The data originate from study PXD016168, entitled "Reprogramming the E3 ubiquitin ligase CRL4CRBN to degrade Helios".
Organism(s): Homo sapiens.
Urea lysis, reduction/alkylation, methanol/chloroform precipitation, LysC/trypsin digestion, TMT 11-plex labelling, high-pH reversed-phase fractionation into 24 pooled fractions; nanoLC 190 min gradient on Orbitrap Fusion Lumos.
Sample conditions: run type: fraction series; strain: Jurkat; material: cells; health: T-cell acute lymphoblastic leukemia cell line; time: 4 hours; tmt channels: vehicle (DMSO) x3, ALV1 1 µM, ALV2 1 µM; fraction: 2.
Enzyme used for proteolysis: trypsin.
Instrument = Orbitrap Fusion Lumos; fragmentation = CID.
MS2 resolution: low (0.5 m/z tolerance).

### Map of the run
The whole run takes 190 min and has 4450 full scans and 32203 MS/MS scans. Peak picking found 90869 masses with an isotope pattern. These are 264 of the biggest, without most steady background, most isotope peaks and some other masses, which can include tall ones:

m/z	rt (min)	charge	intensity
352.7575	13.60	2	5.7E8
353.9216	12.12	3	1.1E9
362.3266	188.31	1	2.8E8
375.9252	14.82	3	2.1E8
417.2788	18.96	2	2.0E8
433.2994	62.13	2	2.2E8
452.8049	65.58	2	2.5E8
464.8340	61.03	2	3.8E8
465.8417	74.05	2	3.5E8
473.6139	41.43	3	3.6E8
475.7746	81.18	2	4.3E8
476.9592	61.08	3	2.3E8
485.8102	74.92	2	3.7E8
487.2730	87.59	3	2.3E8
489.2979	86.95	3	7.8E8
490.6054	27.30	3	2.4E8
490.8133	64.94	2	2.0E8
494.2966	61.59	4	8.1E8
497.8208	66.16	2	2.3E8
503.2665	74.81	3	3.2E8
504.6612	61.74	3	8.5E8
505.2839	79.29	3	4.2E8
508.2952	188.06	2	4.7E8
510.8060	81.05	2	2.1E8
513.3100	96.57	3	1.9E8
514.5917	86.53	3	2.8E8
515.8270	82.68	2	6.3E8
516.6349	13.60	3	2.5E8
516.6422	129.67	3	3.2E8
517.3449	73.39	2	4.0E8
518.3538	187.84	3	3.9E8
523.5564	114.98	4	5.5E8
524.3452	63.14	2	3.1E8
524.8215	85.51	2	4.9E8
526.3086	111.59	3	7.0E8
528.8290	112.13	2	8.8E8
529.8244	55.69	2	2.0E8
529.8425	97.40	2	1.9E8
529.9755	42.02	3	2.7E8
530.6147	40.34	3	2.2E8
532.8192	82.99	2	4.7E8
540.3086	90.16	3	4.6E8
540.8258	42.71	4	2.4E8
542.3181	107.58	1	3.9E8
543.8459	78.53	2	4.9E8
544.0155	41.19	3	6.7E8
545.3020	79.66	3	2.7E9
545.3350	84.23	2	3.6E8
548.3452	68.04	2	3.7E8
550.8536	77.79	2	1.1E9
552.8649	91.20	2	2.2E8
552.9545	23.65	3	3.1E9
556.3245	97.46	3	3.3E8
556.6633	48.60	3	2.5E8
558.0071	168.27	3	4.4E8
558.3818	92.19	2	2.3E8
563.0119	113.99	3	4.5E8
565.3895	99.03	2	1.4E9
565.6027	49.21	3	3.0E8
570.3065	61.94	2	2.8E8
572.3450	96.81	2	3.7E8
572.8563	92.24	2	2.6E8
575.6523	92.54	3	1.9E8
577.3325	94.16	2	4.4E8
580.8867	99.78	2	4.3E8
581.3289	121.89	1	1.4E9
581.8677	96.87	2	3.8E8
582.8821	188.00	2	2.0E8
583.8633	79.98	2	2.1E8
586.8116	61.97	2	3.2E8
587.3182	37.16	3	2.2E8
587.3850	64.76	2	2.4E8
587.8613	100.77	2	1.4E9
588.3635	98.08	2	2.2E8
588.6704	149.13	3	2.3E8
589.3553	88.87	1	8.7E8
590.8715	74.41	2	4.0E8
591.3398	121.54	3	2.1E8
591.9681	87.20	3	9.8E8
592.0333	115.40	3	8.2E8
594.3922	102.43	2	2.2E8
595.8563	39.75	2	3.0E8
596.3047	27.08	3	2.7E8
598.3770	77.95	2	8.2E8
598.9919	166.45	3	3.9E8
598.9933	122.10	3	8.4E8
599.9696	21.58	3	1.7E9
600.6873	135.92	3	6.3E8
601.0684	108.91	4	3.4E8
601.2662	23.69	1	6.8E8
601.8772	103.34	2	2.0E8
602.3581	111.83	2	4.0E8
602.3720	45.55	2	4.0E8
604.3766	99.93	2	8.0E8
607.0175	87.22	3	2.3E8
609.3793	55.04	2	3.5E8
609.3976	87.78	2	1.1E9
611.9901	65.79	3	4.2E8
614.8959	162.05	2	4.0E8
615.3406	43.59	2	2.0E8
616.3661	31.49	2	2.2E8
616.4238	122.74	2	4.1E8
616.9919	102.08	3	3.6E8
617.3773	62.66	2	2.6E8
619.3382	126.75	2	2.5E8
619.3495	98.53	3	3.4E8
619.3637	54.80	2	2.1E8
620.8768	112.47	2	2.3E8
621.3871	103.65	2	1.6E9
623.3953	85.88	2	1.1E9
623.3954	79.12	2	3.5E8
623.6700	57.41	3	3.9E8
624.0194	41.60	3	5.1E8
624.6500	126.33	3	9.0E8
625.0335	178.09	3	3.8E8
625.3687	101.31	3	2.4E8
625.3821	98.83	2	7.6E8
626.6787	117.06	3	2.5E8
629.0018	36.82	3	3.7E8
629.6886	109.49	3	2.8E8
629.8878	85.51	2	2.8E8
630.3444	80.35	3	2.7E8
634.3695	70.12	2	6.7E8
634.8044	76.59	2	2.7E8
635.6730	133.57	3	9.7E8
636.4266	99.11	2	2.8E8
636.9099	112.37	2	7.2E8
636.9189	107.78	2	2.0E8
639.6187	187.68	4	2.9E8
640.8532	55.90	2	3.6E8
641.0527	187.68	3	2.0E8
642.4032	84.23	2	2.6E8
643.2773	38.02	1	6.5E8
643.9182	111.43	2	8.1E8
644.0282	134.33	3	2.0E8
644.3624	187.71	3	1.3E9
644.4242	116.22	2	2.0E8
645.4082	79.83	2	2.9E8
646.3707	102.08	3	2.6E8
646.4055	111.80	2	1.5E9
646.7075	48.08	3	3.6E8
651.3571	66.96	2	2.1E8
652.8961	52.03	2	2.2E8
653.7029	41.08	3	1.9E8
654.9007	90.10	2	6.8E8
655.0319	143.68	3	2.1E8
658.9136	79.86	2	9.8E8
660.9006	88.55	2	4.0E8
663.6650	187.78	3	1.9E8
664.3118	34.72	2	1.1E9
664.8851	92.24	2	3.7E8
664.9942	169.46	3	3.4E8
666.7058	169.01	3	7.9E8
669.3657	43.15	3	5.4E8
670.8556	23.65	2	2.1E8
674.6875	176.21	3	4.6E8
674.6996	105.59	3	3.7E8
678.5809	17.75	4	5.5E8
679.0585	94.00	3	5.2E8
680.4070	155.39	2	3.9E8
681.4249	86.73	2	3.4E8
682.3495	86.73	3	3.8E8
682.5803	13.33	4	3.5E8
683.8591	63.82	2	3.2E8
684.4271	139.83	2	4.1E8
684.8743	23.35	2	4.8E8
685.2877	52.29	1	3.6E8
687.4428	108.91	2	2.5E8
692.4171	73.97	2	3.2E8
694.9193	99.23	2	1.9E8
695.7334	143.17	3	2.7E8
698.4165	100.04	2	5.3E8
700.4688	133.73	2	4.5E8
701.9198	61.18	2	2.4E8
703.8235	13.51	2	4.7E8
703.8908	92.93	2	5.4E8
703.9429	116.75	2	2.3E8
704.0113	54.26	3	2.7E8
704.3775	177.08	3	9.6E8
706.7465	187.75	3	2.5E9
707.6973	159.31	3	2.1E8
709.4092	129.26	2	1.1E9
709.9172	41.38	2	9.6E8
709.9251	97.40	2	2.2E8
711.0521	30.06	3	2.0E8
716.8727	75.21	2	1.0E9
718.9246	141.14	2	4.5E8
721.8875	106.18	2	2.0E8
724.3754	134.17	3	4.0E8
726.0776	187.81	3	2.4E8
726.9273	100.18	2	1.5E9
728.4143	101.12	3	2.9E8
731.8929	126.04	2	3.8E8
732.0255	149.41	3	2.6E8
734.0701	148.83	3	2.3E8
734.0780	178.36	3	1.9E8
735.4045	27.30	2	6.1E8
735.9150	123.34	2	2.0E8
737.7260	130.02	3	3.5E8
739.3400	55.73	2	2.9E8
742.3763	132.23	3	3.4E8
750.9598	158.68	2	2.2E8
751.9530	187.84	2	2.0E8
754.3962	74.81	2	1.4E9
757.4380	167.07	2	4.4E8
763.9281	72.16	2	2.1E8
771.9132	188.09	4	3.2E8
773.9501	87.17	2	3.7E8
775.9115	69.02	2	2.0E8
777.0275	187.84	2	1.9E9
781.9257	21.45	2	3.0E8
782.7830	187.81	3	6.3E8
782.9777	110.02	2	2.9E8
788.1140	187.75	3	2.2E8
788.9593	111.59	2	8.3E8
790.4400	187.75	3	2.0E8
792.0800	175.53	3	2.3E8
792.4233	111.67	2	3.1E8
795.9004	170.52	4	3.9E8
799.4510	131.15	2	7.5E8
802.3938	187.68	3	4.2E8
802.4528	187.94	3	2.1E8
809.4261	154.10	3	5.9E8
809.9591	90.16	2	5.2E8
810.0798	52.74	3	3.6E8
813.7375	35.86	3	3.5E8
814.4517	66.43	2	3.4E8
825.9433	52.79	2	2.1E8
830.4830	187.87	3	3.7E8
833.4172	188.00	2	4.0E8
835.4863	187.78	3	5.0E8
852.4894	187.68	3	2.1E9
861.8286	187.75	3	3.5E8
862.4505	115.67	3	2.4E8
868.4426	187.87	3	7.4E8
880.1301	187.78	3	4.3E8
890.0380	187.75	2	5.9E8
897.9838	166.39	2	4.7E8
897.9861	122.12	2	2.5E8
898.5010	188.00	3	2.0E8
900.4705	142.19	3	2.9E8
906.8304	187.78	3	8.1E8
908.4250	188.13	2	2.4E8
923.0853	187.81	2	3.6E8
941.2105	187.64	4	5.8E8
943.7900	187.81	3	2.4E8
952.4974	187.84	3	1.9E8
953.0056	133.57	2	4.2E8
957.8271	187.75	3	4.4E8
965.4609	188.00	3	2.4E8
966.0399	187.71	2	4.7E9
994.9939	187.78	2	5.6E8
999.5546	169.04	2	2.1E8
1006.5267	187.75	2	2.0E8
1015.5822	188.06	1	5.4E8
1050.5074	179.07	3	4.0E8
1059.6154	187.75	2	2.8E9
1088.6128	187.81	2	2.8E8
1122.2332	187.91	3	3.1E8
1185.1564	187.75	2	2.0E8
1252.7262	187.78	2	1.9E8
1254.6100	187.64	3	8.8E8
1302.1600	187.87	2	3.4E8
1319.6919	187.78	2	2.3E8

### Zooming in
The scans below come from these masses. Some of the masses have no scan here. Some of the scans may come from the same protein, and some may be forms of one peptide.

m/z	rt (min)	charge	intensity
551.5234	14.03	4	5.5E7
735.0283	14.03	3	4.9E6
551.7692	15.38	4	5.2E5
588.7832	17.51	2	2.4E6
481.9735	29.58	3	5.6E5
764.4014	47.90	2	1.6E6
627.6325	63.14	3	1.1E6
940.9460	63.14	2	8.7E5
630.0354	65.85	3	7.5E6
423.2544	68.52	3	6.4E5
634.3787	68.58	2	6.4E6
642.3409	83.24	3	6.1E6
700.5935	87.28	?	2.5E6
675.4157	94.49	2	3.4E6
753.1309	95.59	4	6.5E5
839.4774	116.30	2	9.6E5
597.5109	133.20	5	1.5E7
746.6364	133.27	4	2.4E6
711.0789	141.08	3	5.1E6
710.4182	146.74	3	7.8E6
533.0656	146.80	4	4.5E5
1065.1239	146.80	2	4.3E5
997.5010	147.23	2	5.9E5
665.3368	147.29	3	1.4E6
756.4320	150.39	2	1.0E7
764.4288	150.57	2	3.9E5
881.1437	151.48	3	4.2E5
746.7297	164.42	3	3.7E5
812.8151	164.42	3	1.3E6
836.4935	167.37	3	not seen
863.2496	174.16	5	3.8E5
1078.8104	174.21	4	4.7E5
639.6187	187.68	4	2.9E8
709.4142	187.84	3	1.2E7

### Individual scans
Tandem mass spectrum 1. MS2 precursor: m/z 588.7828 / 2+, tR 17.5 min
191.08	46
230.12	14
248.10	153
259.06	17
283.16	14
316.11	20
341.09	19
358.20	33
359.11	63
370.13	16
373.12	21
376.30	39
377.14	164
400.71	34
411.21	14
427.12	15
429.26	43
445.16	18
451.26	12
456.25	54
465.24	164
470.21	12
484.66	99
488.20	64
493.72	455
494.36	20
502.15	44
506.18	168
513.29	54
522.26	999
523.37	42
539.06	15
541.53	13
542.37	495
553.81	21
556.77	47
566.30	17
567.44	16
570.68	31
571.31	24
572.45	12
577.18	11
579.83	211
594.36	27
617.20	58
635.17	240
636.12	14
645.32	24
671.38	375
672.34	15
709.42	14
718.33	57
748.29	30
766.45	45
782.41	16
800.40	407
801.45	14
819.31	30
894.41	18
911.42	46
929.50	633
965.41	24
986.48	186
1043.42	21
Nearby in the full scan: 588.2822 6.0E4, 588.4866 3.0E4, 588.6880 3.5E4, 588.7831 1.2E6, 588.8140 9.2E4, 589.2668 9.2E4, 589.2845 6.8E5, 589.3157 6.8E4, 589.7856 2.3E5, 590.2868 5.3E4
Possible identities:
1) [+229.1629]-QAIEEEGGD | 0.99
From: SAFB-like transcription modulator (SLTM, Q9NWH9)
Fragment annotation: y2 (191.08) | y3 (248.10) | y4 (377.14) | y5 (506.18) | y6 (635.17) | y7 (748.29) | y8 (819.31) | b1 (358.20) | b2 (429.26) | b3 (542.37) | b4 (671.38) | b5 (800.40) | b6 (929.50) | b7 (986.48) | b8 (1043.42) | y4-H2O (359.11) | y5-H2O (488.20) | y6-H2O (617.20) | b6-H2O (911.42) | precursor-H2O^2+ (579.83) | y6 13C (636.12) | b4 13C (672.34) | b5 13C (801.45)

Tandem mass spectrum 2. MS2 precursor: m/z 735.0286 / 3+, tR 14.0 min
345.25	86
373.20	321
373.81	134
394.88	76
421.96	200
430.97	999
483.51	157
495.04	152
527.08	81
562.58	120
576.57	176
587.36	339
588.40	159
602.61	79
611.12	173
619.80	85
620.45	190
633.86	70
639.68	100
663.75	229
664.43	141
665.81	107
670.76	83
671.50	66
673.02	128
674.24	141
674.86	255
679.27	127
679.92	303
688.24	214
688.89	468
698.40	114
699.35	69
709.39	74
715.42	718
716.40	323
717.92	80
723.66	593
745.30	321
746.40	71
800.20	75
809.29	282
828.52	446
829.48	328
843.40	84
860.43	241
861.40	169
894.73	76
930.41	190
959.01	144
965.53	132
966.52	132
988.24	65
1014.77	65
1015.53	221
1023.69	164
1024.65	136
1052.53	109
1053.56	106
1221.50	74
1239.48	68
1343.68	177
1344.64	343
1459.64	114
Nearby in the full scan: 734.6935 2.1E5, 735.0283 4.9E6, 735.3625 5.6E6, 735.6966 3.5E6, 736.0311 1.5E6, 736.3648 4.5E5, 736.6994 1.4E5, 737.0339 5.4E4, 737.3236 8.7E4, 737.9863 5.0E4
Possible identities:
1) [+229.1629]-DREDDQYSHLQGNQLR | 0.99
From: T-cell surface glycoprotein CD3 gamma chain (CD3G, P09693)
Fragment annotation: y5 (587.36) | y6 (715.42) | y7 (828.52) | y8 (965.53) | y8^2+ (483.51) | y9 (1052.53) | y9^2+ (527.08) | y11 (1343.68) | y15^2+ (930.41) | b1 (345.25) | b4^2+ (373.20) | b5 (860.43) | b5^2+ (430.97) | b6^2+ (495.04) | b7^2+ (576.57) | b8^2+ (619.80) | b9^2+ (688.24) | b11^2+ (809.29) | b13^2+ (894.73) | y6-NH3 (698.40) | b8-NH3 (1221.50) | b4 or b10^2+ (745.30) | y5 13C (588.40) | y6 13C (716.40) | b5 13C (861.40)

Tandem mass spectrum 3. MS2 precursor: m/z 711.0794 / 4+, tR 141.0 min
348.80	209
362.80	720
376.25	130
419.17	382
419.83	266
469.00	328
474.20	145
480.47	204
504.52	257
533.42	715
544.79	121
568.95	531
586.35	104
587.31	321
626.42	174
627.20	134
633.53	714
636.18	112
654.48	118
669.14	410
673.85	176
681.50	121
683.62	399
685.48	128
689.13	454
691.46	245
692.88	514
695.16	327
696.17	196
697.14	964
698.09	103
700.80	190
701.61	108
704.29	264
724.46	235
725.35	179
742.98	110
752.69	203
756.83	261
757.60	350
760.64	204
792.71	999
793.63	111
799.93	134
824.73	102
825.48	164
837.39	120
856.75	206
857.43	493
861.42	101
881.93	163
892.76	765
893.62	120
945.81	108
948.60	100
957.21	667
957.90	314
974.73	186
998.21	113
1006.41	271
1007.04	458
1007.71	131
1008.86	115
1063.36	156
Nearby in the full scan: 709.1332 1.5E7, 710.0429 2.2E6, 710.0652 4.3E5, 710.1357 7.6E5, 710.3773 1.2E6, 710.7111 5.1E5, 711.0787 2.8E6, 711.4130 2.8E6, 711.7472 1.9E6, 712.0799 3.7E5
Possible identities: unassigned

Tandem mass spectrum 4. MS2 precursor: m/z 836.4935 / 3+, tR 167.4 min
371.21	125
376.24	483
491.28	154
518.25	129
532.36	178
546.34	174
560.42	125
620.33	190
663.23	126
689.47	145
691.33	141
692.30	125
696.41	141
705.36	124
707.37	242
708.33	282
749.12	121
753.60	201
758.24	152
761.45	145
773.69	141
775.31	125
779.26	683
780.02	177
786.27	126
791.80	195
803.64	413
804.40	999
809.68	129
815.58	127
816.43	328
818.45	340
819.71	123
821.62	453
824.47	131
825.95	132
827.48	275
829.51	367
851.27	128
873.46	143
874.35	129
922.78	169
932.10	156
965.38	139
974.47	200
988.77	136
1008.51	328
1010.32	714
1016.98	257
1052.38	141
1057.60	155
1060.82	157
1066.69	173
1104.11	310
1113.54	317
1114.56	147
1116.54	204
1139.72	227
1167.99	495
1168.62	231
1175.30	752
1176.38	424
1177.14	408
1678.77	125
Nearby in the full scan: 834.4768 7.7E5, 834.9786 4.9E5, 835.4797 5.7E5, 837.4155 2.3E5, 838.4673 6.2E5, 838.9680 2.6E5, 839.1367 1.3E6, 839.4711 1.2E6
Possible identities:
1) [+229.1629]-ASLYIRPTFIGTEPSLGVK[+229.1629] | 0.99
From: Branched-chain-amino-acid aminotransferase, cytosolic (BCAT1, P54687)
Fragment annotation: y1 (376.24) | y3 (532.36) | y6 (829.51) | y9 (1116.54) | y15^2+ (922.78) | y17^2+ (1060.82) | y18^2+ (1104.11) | b10^2+ (696.41) | b12^2+ (775.31) | b13 (1678.77) | b15^2+ (932.10) | b16^2+ (988.77) | b17^2+ (1016.98) | b18^2+ (1066.69) | b8-H2O (1113.54) | b18-H2O^2+ (1057.60) | b8-H2O 13C (1114.56)

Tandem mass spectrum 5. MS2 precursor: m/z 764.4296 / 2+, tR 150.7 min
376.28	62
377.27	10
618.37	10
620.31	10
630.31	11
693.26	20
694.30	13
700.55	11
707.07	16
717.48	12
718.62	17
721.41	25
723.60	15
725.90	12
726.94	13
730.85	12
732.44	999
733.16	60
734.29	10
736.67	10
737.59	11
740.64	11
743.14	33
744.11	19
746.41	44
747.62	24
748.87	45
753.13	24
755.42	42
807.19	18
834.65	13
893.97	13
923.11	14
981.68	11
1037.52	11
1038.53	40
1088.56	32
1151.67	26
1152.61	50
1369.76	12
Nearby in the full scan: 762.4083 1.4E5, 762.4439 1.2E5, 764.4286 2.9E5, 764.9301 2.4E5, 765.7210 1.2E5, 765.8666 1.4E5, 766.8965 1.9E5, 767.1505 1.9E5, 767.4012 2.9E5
Possible identities:
1) [+229.1629]-M[+15.9949]IGFLTEDK[+229.1629] | 0.90
From: T-cell surface glycoprotein CD3 gamma chain (CD3G, P09693)
Fragment annotation: y1 (376.28) | y3 (620.31) | y4 (721.41) | y7 (1038.53) | y8 (1151.67) | b7 (1037.52) | b8 (1152.61) | precursor-H2O^2+ (755.42)

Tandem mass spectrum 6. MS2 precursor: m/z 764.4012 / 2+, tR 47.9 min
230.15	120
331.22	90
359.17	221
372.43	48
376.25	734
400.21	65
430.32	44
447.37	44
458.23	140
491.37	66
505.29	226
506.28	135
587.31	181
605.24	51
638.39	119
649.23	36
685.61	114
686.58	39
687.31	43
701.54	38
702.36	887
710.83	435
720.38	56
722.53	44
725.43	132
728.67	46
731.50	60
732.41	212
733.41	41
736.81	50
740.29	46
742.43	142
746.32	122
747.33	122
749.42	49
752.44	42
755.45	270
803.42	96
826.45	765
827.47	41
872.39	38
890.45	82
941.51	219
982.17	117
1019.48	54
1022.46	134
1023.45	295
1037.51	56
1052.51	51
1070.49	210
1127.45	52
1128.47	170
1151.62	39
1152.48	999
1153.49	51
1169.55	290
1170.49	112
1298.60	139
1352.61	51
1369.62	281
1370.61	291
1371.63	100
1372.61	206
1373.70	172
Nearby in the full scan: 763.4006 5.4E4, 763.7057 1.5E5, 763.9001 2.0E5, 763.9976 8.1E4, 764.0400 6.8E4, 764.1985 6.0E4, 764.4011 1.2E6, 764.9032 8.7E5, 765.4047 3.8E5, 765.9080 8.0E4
Possible identities:
1) [+229.1629]-EVEDTSFDK[+229.1629] | 0.99
From: Protein TALPID3 (KIAA0586, Q9BVV6)
Fragment annotation: y1 (376.25) | y2 (491.37) | y3 (638.39) | y4 (725.43) | y5 (826.45) | y6 (941.51) | y7 (1070.49) | y8 (1169.55) | b1 (359.17) | b2 (458.23) | b3 (587.31) | b4 (702.36) | b5 (803.42) | b6 (890.45) | b7 (1037.51) | b8 (1152.48) | y7-H2O (1052.51) | y8-H2O (1151.62) | b6-H2O (872.39) | b7-H2O (1019.48) | a1 (331.22) | a2 (430.32) | precursor-H2O^2+ (755.45) | y5 13C (827.47) | b8 13C (1153.49) | y8 13C (1170.49)

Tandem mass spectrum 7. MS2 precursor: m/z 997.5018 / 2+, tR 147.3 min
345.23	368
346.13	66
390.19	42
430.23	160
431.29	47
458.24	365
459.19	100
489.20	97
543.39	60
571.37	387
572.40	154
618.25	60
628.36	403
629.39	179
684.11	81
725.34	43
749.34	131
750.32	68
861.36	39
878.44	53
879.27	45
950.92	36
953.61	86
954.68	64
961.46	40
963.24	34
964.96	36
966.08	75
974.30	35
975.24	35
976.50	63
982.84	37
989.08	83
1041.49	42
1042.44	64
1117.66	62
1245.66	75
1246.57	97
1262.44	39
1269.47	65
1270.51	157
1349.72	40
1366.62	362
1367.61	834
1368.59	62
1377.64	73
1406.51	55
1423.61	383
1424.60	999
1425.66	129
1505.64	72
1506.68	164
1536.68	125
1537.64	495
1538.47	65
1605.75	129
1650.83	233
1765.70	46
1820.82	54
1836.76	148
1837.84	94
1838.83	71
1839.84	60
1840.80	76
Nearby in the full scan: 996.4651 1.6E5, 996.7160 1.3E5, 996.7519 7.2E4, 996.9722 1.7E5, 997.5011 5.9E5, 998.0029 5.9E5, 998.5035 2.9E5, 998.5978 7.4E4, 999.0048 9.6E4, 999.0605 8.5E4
Possible identities:
1) [+229.1629]-DILGPPMYEMEVSQR | 0.99
From: Lon protease homolog 2, peroxisomal (LONP2, Q86WA8)
Fragment annotation: y3 (390.19) | y4 (489.20) | y5 (618.25) | y6 (749.34) | y7 (878.44) | y8 (1041.49) | y10 (1269.47) | y11 (1366.62) | y11^2+ (684.11) | y12 (1423.61) | y13 (1536.68) | b1 (345.23) | b2 (458.24) | b3 (571.37) | b4 (628.36) | b5 (725.34) | b7 (953.61) | b9 (1245.66) | b11 (1505.64) | y7-NH3 (861.36) | y12-NH3 (1406.51) | a2 (430.23) | a3 (543.39) | b2 13C (459.19) | b3 13C (572.40) | b4 13C (629.39) | y6 13C (750.32) | b7 13C (954.68)

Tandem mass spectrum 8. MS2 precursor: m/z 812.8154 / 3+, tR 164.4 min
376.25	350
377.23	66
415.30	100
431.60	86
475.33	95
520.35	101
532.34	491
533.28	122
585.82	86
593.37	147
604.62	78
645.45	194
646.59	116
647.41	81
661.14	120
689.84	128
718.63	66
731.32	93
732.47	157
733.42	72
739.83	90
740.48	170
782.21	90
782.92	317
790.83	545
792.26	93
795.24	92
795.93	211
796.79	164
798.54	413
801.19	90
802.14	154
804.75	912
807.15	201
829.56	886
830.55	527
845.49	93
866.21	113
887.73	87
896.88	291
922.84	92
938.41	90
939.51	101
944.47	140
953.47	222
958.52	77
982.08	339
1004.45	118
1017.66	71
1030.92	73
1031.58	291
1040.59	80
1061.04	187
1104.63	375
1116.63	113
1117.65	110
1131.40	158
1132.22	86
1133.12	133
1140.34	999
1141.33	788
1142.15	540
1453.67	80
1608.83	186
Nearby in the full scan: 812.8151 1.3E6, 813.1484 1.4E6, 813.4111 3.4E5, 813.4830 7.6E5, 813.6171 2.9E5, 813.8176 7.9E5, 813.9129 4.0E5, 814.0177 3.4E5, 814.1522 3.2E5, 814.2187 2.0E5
Relative to scan 4, this peptide measures about 71.03 Da lighter. Recurring here: that scan's y1, y3, y6, y9, y15^2+ and y17^2+. Moved by the same mass, divided by the ion's charge: that scan's b10^2+ to 661.14 (b9^2+ here), b15^2+ to 896.88 (b14^2+ here), b16^2+ to 953.47 (b15^2+ here), b18^2+ to 1031.58 (b17^2+ here).
Possible identities:
1) [+229.1629]-SLYIRPTFIGTEPSLGVK[+229.1629] | 0.99
From: Branched-chain-amino-acid aminotransferase, cytosolic (BCAT1, P54687)
Fragment annotation: y1 (376.25) | y2 (475.33) | y3 (532.34) | y4 (645.45) | y5 (732.47) | y6 (829.56) | y6^2+ (415.30) | y7 (958.52) | y9 (1116.63) | y14^2+ (866.21) | y15^2+ (922.84) | y16^2+ (1004.45) | y17^2+ (1061.04) | b3 (593.37) | b8^2+ (604.62) | b9^2+ (661.14) | b10^2+ (689.84) | b12^2+ (804.75) | b14^2+ (896.88) | b15^2+ (953.47) | b17^2+ (1031.58) | b5-NH3 (845.49) | b14-H2O^2+ (887.73) | b11^2+ or y12^2+ (739.83) | b12-NH3^2+ or b12-H2O^2+ (795.93) | precursor-H2O^3+ (807.15) | y1 13C (377.23) | y3 13C (533.28) | y5 13C (733.42) | y6 13C (830.55)

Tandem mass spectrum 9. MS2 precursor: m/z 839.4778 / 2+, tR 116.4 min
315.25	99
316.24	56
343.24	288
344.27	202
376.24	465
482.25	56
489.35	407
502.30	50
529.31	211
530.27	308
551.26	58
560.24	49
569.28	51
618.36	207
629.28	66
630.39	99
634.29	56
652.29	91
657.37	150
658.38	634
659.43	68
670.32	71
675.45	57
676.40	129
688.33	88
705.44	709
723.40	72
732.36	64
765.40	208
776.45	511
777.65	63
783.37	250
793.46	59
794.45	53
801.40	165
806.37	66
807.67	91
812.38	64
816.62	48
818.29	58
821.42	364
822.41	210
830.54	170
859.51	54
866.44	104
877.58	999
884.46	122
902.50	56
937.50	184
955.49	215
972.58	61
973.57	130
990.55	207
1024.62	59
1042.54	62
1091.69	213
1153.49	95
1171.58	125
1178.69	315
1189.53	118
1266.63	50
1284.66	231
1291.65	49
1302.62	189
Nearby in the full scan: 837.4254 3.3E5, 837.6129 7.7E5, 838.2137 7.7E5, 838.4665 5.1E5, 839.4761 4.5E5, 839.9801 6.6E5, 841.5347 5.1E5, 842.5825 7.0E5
Possible identities:
1) TIGDLSTLTASEIK[+229.1629] | 0.99
From: Telomere-associated protein RIF1 (RIF1, Q5UIP0)
Fragment annotation: y1 (376.24) | y2 (489.35) | y3 (618.36) | y4 (705.44) | y5 (776.45) | y6 (877.58) | y7 (990.55) | y8 (1091.69) | y9 (1178.69) | y10 (1291.65) | y12^2+ (732.36) | b7 (688.33) | b8 (801.40) | b9 (902.50) | b12 (1189.53) | b13 (1302.62) | y6-H2O (859.51) | y7-H2O (972.58) | y12-H2O^2+ (723.40) | b5-H2O (482.25) | b6-H2O (569.28) | b7-H2O (670.32) | b8-H2O (783.37) | b9-H2O (884.46) | b10-H2O (955.49) | b11-H2O (1042.54) | b12-H2O (1171.58) | b13-H2O (1284.66) | b10 or y7-NH3 (973.57) | precursor-H2O^2+ (830.54) | y5 13C (777.65)

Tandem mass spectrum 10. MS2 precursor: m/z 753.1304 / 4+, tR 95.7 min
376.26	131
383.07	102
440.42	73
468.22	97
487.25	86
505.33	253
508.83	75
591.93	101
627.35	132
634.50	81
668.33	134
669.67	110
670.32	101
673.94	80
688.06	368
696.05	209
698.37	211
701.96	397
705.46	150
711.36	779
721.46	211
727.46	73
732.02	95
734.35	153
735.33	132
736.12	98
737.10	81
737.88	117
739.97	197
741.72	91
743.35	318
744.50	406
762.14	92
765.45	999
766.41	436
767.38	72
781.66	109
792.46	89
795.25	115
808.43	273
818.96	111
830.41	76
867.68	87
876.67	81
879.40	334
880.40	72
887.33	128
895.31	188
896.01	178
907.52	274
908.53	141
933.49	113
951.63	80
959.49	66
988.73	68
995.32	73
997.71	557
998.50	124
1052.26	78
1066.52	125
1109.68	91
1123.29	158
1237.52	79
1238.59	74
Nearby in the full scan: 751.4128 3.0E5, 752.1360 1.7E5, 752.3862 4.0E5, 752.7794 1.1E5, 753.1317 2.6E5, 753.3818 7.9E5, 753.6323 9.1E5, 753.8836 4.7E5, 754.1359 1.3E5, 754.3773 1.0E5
Possible identities:
1) [+229.1629]-TVGFGTN[+0.9840]NSEHITYLEHNPYEK[+229.1629] | 0.85
2) [+229.1629]-TVGFGTNN[+0.9840]SEHITYLEHNPYEK[+229.1629] | 0.10
The peaks do not settle the modification site.
From: Cell division cycle 5-like protein (CDC5L, Q99459)
Fragment annotation under the best match: y1 (376.26) | y2 (505.33) | y3 (668.33) | y4 (765.45) | y5 (879.40) | y5^2+ (440.42) | y6^2+ (508.83) | y10^2+ (762.14) | y12^3+ (591.93) | y13^2+ (951.63) | y14^2+ (995.32) | y15^2+ (1052.26) | y15^3+ (701.96) | y16^2+ (1109.68) | b4 (634.50) | b6 (792.46) | b7 (907.52) | b10 (1237.52) | b11^2+ (688.06) | b12^2+ (744.50) | b13^2+ (795.25) | b14^2+ (876.67) | b16^2+ (997.71) | b18^2+ (1123.29) | b16-H2O^2+ (988.73) | b3 or y2-H2O (487.25) | b17^3+ or y9^2+ (711.36) | y4 13C (766.41) | y5 13C (880.40) | b7 13C (908.53) | b10 13C (1238.59)

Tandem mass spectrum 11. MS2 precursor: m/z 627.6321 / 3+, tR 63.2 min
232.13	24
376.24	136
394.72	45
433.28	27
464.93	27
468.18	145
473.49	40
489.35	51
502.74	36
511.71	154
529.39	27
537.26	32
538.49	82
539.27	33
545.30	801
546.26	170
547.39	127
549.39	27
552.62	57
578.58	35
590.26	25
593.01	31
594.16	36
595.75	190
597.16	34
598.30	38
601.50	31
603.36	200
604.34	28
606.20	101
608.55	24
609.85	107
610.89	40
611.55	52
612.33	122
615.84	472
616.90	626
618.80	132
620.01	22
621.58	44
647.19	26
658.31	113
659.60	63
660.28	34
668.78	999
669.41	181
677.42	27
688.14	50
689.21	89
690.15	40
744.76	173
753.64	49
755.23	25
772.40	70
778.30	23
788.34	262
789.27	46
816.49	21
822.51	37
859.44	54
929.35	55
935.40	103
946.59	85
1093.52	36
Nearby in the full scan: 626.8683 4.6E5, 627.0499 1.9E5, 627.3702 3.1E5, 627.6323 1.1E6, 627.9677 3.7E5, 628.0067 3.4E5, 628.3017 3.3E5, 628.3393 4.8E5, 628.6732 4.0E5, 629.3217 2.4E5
Possible identities:
1) [+229.1629]-DDDNVFSSNLPSEGR | 0.99
From: a variant or close relative of Protein SON (SON, P18583)
Fragment annotation: y2 (232.13) | y5 (545.30) | y6 (658.31) | y7 (772.40) | y8 (859.44) | y9 (946.59) | y10 (1093.52) | b4 (689.21) | b5 (788.34) | b6 (935.40) | b6^2+ (468.18) | b7^2+ (511.71) | b9^2+ (612.33) | b10^2+ (668.78) | y10-H2O^2+ (538.49) | b7-H2O^2+ (502.74) | b9-H2O^2+ (603.36) | y5 13C (546.26) | b4 13C (690.15) | b5 13C (789.27)

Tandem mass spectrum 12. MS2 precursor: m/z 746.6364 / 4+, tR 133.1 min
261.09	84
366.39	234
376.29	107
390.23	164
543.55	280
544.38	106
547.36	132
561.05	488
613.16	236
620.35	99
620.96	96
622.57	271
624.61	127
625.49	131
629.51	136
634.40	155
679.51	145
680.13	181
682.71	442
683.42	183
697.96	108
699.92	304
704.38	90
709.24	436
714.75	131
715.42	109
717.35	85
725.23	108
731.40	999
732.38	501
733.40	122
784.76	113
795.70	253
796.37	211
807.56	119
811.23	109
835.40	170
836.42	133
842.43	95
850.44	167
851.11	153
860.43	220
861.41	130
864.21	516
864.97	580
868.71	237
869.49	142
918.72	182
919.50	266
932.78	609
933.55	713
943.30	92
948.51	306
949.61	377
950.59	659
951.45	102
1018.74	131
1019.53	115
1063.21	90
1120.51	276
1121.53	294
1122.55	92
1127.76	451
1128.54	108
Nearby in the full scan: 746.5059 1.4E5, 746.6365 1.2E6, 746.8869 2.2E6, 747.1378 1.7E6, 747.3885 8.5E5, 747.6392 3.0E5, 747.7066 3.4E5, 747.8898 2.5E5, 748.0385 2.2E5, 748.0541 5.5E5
Possible identities:
1) [+229.1629]-EMITMLHYDLLHHPYEPSGNK[+229.1629] | 0.99
From: Cell division cycle 5-like protein (CDC5L, Q99459)
Fragment annotation: y1 (376.29) | y3 (547.36) | y4 (634.40) | y5 (731.40) | y5^2+ (366.39) | y6 (860.43) | y8 (1120.51) | y8^2+ (561.05) | y9^2+ (629.51) | y10^2+ (697.96) | y12^2+ (811.23) | y13^2+ (868.71) | y15^2+ (1018.74) | y15^3+ (679.51) | y16^3+ (717.35) | b4 (704.38) | b5 (835.40) | b6 (948.51) | b7^2+ (543.55) | b9^2+ (682.71) | b11^2+ (795.70) | b12^2+ (864.21) | b13^2+ (932.78) | y6-H2O (842.43) | y5 13C (732.38) | y6 13C (861.41)

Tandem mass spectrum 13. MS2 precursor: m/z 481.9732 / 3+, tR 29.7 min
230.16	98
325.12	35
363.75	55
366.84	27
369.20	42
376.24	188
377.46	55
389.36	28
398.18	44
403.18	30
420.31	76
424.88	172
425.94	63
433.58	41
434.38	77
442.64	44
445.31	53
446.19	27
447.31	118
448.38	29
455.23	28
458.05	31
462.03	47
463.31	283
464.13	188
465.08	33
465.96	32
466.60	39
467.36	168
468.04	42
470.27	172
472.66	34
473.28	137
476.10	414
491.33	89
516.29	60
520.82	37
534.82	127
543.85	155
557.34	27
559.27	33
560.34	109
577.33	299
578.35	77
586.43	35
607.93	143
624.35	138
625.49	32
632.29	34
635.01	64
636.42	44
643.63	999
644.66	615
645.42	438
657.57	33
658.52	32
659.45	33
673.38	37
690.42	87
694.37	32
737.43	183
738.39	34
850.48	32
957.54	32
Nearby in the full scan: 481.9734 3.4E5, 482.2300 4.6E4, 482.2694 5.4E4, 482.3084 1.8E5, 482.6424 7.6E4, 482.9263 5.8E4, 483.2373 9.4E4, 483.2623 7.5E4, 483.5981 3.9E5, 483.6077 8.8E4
Possible identities:
1) [+229.1629]-TRPGLLNSK[+229.1629] | 0.99
From: Lon protease homolog 2, peroxisomal (LONP2, Q86WA8)
Fragment annotation: y1 (376.24) | y2 (463.31) | y3 (577.33) | y4 (690.42) | y7 (957.54) | y8^2+ (557.34) | b6^2+ (434.38) | b7^2+ (491.33) | b8^2+ (534.82) | y2-H2O (445.31) | y3-NH3 (560.34) | b4-NH3 (624.35) | b5-NH3 (737.43) | b2-NH3 or y7-H2O^2+ (470.27) | precursor-H2O^3+ (476.10) | y3 13C (578.35) | b4-NH3 13C (625.49) | b5-NH3 13C (738.39)

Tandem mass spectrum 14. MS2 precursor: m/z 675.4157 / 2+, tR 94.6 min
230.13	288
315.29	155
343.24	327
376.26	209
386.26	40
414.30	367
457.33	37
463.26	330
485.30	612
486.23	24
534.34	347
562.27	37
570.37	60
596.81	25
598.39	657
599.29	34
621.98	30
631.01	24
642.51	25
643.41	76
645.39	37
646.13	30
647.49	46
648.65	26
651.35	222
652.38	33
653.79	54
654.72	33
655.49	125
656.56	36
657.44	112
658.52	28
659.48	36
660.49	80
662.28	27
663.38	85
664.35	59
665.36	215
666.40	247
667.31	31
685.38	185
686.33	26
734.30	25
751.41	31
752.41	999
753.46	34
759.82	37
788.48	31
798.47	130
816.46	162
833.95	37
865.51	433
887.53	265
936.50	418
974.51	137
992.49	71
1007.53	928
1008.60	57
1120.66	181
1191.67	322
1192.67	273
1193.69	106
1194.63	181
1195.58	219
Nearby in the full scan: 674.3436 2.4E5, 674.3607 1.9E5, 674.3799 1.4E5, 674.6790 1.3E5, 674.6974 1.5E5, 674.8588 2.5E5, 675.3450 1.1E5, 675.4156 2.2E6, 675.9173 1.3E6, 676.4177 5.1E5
Possible identities:
1) [+229.1629]-IAAISMASK[+229.1629] | 0.99
From: Transcriptional repressor NF-X1 (NFX1, Q12986)
Fragment annotation: y1 (376.26) | y2 (463.26) | y3 (534.34) | y4 (665.36) | y5 (752.41) | y6 (865.51) | y7 (936.50) | y8 (1007.53) | b1 (343.24) | b2 (414.30) | b3 (485.30) | b4 (598.39) | b5 (685.38) | b6 (816.46) | b7 (887.53) | b8 (974.51) | y4-H2O (647.49) | y5-H2O (734.30) | b6-H2O (798.47) | a1 (315.29) | a2 (386.26) | a3 (457.33) | a4 (570.37) | a5 (657.44) | a6 (788.48) | precursor-H2O^2+ (666.40) | b3 13C (486.23) | b4 13C (599.29) | b5 13C (686.33) | y5 13C (753.46) | y8 13C (1008.60)

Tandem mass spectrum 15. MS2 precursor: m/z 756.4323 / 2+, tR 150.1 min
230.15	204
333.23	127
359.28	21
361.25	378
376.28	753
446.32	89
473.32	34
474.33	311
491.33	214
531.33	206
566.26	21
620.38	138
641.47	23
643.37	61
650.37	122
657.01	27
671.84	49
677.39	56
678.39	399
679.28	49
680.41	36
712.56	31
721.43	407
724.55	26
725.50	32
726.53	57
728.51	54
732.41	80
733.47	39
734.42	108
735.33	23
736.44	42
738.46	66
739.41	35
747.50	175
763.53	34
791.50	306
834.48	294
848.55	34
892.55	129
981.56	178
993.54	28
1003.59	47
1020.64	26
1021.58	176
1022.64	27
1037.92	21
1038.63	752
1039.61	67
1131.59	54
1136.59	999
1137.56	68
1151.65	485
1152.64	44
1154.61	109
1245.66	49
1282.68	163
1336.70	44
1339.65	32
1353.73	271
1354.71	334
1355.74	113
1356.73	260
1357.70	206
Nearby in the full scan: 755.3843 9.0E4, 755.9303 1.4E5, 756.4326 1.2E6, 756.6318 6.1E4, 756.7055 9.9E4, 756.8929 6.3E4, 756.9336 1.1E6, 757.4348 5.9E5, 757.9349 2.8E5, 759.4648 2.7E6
Relative to scan 5, this peptide measures about 15.99 Da lighter. The peaks in common include that scan's y1, y3, y4, y7 and y8. Shifted by that mass: scan 5's b7 to 1021.58, b8 to 1136.59.
Possible identities:
1) [+229.1629]-MIGFLTEDK[+229.1629] | 0.99
From: T-cell surface glycoprotein CD3 gamma chain (CD3G, P09693)
Fragment annotation: y1 (376.28) | y2 (491.33) | y3 (620.38) | y4 (721.43) | y5 (834.48) | y6 (981.56) | y7 (1038.63) | y8 (1151.65) | b1 (361.25) | b2 (474.33) | b3 (531.33) | b4 (678.39) | b5 (791.50) | b6 (892.55) | b7 (1021.58) | b8 (1136.59) | y1-NH3 (359.28) | y2-H2O (473.32) | y7-H2O (1020.64) | b7-H2O (1003.59) | a1 (333.23) | a2 (446.32) | a4 (650.37) | a5 (763.53) | a7 (993.54) | precursor-H2O^2+ (747.50) | b4 13C (679.28) | b7 13C (1022.64) | y7 13C (1039.61) | b8 13C (1137.56) | y8 13C (1152.64)

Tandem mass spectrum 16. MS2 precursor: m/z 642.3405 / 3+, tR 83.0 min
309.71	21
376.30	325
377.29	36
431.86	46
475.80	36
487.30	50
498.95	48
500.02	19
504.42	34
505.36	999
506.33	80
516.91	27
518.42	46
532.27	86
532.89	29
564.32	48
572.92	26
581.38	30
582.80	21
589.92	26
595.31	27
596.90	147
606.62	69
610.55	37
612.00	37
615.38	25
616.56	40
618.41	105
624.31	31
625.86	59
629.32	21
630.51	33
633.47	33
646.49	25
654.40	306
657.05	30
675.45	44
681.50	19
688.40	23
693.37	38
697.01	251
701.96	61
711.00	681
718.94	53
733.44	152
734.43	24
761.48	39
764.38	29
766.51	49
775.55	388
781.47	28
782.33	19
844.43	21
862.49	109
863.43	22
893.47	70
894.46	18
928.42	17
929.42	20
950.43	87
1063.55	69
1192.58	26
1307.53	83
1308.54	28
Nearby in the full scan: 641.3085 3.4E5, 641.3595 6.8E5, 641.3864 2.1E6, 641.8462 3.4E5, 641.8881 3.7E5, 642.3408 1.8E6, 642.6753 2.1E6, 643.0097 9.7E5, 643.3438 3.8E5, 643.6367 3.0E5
Possible identities:
1) AHELIEAEGIEDIEK[+229.1629] | 0.99
From: SAFB-like transcription modulator (SLTM, Q9NWH9)
Fragment annotation: y1 (376.30) | y2 (505.36) | y3 (618.41) | y3^2+ (309.71) | y4 (733.44) | y5 (862.49) | y5^2+ (431.86) | y7^2+ (516.91) | y8^2+ (581.38) | b5 (564.32) | b6 (693.37) | b7 (764.38) | b8 (893.47) | b9 (950.43) | b9^2+ (475.80) | b10 (1063.55) | b10^2+ (532.27) | b11 (1192.58) | b11^2+ (596.90) | b12 (1307.53) | b12^2+ (654.40) | b13^2+ (711.00) | b14^2+ (775.55) | y2-H2O (487.30) | y5-H2O (844.43) | b6-H2O (675.45) | y1 13C (377.29) | y2 13C (506.33) | y4 13C (734.43) | y5 13C (863.43) | b8 13C (894.46) | b12 13C (1308.54)

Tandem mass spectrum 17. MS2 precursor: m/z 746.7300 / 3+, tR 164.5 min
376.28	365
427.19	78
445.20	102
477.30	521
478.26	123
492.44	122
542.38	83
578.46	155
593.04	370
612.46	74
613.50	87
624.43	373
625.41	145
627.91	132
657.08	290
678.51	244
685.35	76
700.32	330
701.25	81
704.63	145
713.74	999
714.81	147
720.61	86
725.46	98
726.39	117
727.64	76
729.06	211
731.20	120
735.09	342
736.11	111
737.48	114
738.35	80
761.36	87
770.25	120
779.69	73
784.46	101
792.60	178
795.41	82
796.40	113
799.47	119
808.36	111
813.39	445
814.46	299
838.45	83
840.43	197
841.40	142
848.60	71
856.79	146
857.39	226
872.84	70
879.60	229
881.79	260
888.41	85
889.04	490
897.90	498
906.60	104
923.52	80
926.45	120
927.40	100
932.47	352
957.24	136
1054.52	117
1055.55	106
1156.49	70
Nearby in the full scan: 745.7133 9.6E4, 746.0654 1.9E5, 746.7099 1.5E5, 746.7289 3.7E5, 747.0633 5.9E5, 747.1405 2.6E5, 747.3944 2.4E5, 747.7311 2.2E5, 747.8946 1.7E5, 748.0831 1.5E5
Possible identities:
1) ESDLPSAILQTSGVSEFTK[+229.1629] | 0.99
From: Cell division cycle 5-like protein (CDC5L, Q99459)
Fragment annotation: y1 (376.28) | y2 (477.30) | y3 (624.43) | y5 (840.43) | y9^2+ (593.04) | y10^2+ (657.08) | y11^2+ (713.74) | y12^2+ (770.25) | y15^2+ (897.90) | b4 (445.20) | b7 (700.32) | b8 (813.39) | b9 (926.45) | b10 (1054.52) | b11^2+ (578.46) | b16^2+ (808.36) | b4-H2O (427.19) | b8-H2O (795.41) | y8^2+ or b5 (542.38) | y2 13C (478.26) | y3 13C (625.41) | b7 13C (701.25) | b8 13C (814.46)

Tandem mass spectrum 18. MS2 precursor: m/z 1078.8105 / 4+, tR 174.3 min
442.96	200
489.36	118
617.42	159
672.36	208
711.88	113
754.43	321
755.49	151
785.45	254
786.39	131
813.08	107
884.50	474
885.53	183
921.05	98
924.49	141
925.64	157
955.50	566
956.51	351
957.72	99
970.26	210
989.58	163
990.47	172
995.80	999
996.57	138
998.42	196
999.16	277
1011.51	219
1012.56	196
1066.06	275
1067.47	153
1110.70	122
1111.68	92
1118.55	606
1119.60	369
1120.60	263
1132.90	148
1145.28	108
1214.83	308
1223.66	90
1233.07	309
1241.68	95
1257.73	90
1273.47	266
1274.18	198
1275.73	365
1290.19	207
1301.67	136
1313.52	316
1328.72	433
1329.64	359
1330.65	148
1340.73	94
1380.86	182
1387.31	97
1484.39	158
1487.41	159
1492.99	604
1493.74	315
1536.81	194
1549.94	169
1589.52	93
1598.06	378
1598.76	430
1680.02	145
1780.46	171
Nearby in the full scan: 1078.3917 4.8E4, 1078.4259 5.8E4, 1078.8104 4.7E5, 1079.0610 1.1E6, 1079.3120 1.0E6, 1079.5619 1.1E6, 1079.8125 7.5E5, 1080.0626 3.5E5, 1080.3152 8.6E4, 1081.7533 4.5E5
Possible identities:
1) [+229.1629]-DTPELVAYPLPQASSSYMHGGNPSGSVVMVSGLHQLK[+229.1629] | 0.99
From: Heterogeneous nuclear ribonucleoprotein L-like (HNRNPLL, Q8WVV9)
Fragment annotation: y2 (489.36) | y3 (617.42) | y4 (754.43) | y6 (924.49) | y7 (1011.51) | y8 (1110.70) | y9 (1241.68) | y10 (1340.73) | y17^2+ (970.26) | y18^2+ (998.42) | y19^2+ (1067.47) | y20^2+ (1132.90) | y22^2+ (1257.73) | y27^2+ (1492.99) | y27^3+ (995.80) | y29^2+ (1598.06) | b4 (672.36) | b5 (785.45) | b6 (884.50) | b7 (955.50) | b8 (1118.55) | b10 (1328.72) | b13^2+ (813.08) | b22^2+ (1273.47) | y9-H2O (1223.66) | y18-H2O^2+ or y27-H2O^3+ (989.58) | y4 13C (755.49) | b5 13C (786.39) | b6 13C (885.53) | b7 13C (956.51) | y8 13C (1111.68) | b8 13C (1119.60) | b10 13C (1329.64)

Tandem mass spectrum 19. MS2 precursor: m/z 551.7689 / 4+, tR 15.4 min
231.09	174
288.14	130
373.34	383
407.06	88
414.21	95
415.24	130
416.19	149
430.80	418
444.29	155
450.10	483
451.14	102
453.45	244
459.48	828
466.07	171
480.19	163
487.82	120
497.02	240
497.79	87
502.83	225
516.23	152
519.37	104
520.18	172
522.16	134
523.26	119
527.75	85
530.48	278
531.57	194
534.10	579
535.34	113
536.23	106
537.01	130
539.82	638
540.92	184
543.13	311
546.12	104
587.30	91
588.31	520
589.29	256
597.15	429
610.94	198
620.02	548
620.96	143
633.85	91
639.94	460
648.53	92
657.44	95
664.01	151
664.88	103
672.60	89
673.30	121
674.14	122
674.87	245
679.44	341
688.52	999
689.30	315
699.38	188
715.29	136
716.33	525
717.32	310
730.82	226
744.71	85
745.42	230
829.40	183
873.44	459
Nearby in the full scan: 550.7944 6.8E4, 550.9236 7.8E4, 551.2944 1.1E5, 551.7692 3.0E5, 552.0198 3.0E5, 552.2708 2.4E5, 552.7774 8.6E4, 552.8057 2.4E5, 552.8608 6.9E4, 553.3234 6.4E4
Against scan 2, the neutral mass is about 0.98 Da heavier. Shared peaks include scan 2's b4^2+, b5^2+, b8^2+ and b9^2+.
Possible identities:
1) [+229.1629]-DREDDQYSHLQGN[+0.9840]QLR | 0.80
2) [+229.1629]-DREDDQYSHLQGNQ[+0.9840]LR | 0.05
From: T-cell surface glycoprotein CD3 gamma chain (CD3G, P09693)
Fragment annotation under the best match: y2 (288.14) | y3 (416.19) | y5 (588.31) | y6 (716.33) | y7 (829.40) | b4 (745.42) | b4^2+ (373.34) | b5^2+ (430.80) | b8^2+ (620.02) | b9^2+ (688.52) | b9^3+ (459.48) | b11^3+ (539.82) | b13^3+ (597.15) | b14^3+ (639.94) | y6-NH3 (699.38) | y5 13C (589.29) | y6 13C (717.32)

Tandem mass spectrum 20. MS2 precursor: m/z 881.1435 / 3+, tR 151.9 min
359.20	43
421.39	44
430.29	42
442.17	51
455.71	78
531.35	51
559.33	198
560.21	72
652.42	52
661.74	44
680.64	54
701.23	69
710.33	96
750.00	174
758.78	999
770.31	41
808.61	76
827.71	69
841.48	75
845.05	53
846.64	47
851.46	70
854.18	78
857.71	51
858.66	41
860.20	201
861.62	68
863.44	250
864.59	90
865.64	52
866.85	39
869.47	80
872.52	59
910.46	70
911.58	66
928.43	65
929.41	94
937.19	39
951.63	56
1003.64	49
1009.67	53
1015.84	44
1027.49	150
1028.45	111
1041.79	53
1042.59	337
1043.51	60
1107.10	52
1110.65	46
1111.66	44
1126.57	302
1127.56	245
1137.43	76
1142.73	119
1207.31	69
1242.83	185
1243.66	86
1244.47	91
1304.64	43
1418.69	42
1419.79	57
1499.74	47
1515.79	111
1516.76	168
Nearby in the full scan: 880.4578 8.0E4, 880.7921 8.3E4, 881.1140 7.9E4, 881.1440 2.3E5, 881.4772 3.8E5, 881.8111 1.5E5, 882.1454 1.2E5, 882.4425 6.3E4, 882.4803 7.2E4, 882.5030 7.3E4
Possible identities:
1) [+229.1629]-EAEPNASVVPPPLPATWMRPPR | 0.99
From: [F-actin]-monooxygenase MICAL3 (MICAL3, Q7RTP6)
Fragment annotation: y12 (1418.69) | y12^2+ (710.33) | y13 (1515.79) | y13^2+ (758.78) | y15^2+ (857.71) | b1 (359.20) | b2 (430.29) | b3 (559.33) | b5 (770.31) | b7 (928.43) | b8 (1027.49) | b9 (1126.57) | y11-NH3 (1304.64) | b7-H2O (910.46) | a3 (531.35) | b3 13C (560.21) | b8 13C (1028.45) | b9 13C (1127.56)

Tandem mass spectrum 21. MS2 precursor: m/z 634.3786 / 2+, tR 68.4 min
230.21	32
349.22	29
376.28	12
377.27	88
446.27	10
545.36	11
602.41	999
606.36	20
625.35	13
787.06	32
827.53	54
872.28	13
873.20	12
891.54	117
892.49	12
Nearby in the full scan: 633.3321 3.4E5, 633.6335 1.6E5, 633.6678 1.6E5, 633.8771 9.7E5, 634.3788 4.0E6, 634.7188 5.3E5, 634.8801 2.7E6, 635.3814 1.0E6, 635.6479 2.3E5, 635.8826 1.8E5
Possible identities:
1) [+229.1629]-FPVATM[+15.9949]K[+229.1629] | 0.90
From: Telomere-associated protein RIF1 (RIF1, Q5UIP0)
Fragment annotation: y1 (376.28) | y6 (891.54) | b1 (377.27) | a1 (349.22) | a3 (545.36)

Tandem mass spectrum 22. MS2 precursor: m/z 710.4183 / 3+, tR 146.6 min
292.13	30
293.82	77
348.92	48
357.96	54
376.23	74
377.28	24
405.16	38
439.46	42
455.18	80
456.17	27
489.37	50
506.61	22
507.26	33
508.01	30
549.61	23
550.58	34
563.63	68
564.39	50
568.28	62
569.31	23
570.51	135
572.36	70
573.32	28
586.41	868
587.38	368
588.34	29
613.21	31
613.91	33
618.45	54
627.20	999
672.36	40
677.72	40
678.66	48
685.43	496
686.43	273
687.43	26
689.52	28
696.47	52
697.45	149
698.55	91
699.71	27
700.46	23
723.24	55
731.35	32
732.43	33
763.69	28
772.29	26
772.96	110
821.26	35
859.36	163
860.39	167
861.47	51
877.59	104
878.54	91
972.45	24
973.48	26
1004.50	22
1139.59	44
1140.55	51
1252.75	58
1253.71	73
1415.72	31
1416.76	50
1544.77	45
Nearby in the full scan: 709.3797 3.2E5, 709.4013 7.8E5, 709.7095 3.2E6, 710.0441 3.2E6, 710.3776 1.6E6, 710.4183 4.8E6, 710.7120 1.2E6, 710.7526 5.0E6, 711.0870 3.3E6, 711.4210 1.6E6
Possible identities:
1) [+229.1629]-QTLLPNDQLYQPLK[+229.1629] | 0.99
From: T-cell surface glycoprotein CD3 gamma chain (CD3G, P09693)
Fragment annotation: y1 (376.23) | y2 (489.37) | y3 (586.41) | y3^2+ (293.82) | b3 (572.36) | b4 (685.43) | b8 (1139.59) | b8^2+ (570.51) | b9 (1252.75) | b9^2+ (627.20) | b10 (1415.72) | y4-H2O (696.47) | y4-NH3 (697.45) | y5-NH3 (860.39) | y5 or b13^2+ (877.59) | y1 13C (377.28) | b3 13C (573.32) | y3 13C (587.38) | b4 13C (686.43) | y5-NH3 13C (861.47)

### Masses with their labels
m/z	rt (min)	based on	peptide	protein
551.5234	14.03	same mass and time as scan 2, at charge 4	[+229.1629]-DREDDQYSHLQGNQLR	CD3G
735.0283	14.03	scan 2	[+229.1629]-DREDDQYSHLQGNQLR	CD3G
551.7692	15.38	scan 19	[+229.1629]-DREDDQYSHLQGN[+0.9840]QLR (uncertain)	CD3G
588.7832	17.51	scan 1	[+229.1629]-QAIEEEGGD	SLTM
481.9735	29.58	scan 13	[+229.1629]-TRPGLLNSK[+229.1629]	LONP2
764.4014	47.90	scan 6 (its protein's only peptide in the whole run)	[+229.1629]-EVEDTSFDK[+229.1629]	KIAA0586 (rests on one peptide)
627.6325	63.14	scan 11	[+229.1629]-DDDNVFSSNLPSEGR	a variant or close relative of SON
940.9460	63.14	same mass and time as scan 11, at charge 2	[+229.1629]-DDDNVFSSNLPSEGR	a variant or close relative of SON
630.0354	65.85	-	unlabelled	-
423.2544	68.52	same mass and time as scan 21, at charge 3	[+229.1629]-FPVATM[+15.9949]K[+229.1629]	RIF1
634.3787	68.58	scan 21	[+229.1629]-FPVATM[+15.9949]K[+229.1629]	RIF1
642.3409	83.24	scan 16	AHELIEAEGIEDIEK[+229.1629]	SLTM
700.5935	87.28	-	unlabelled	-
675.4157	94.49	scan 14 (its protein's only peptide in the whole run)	[+229.1629]-IAAISMASK[+229.1629]	NFX1 (rests on one peptide)
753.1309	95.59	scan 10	[+229.1629]-TVGFGTN[+0.9840]NSEHITYLEHNPYEK[+229.1629] (site uncertain)	CDC5L
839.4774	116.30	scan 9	TIGDLSTLTASEIK[+229.1629]	RIF1
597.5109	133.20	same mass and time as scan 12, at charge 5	[+229.1629]-EMITMLHYDLLHHPYEPSGNK[+229.1629]	CDC5L
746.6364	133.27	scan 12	[+229.1629]-EMITMLHYDLLHHPYEPSGNK[+229.1629]	CDC5L
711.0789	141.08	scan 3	unlabelled	-
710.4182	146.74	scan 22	[+229.1629]-QTLLPNDQLYQPLK[+229.1629]	CD3G
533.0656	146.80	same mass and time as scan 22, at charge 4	[+229.1629]-QTLLPNDQLYQPLK[+229.1629]	CD3G
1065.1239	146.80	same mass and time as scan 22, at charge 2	[+229.1629]-QTLLPNDQLYQPLK[+229.1629]	CD3G
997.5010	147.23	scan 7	[+229.1629]-DILGPPMYEMEVSQR	LONP2
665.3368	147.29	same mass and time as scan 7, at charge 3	[+229.1629]-DILGPPMYEMEVSQR	LONP2
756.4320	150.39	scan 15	[+229.1629]-MIGFLTEDK[+229.1629]	CD3G
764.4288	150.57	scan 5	[+229.1629]-M[+15.9949]IGFLTEDK[+229.1629]	CD3G
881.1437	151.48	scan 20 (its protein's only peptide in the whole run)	[+229.1629]-EAEPNASVVPPPLPATWMRPPR	MICAL3 (rests on one peptide)
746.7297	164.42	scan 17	ESDLPSAILQTSGVSEFTK[+229.1629]	CDC5L
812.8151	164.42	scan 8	[+229.1629]-SLYIRPTFIGTEPSLGVK[+229.1629]	BCAT1
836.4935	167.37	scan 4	[+229.1629]-ASLYIRPTFIGTEPSLGVK[+229.1629]	BCAT1
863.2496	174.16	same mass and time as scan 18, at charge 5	[+229.1629]-DTPELVAYPLPQASSSYMHGGNPSGSVVMVSGLHQLK[+229.1629]	HNRNPLL
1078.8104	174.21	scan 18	[+229.1629]-DTPELVAYPLPQASSSYMHGGNPSGSVVMVSGLHQLK[+229.1629]	HNRNPLL
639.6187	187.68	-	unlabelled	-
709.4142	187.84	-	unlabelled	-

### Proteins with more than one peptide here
- Scans 1 and 16: 2 peptides of SAFB-like transcription modulator (SLTM, Q9NWH9). These scans cover residues 54-62 and 151-165 of its 1034 residues.
- Scans 2, 5, 15, 19 and 22: 3 peptides of T-cell surface glycoprotein CD3 gamma chain (CD3G, P09693). These scans cover residues 61-69 and 151-180 of its 182 residues.
- Scans 4 and 8: 2 peptides of Branched-chain-amino-acid aminotransferase, cytosolic (BCAT1, P54687). These scans cover residues 158-176 of its 386 residues.
- Scans 7 and 13: 2 peptides of Lon protease homolog 2, peroxisomal (LONP2, Q86WA8). These scans cover residues 636-650 and 843-851 of its 852 residues.
- Scans 9 and 21: 2 peptides of Telomere-associated protein RIF1 (RIF1, Q5UIP0). These scans cover residues 696-702 and 2329-2342 of its 2472 residues.
- Scans 10, 12 and 17: 3 peptides of Cell division cycle 5-like protein (CDC5L, Q99459). These scans cover residues 272-290, 578-598 and 602-623 of its 802 residues.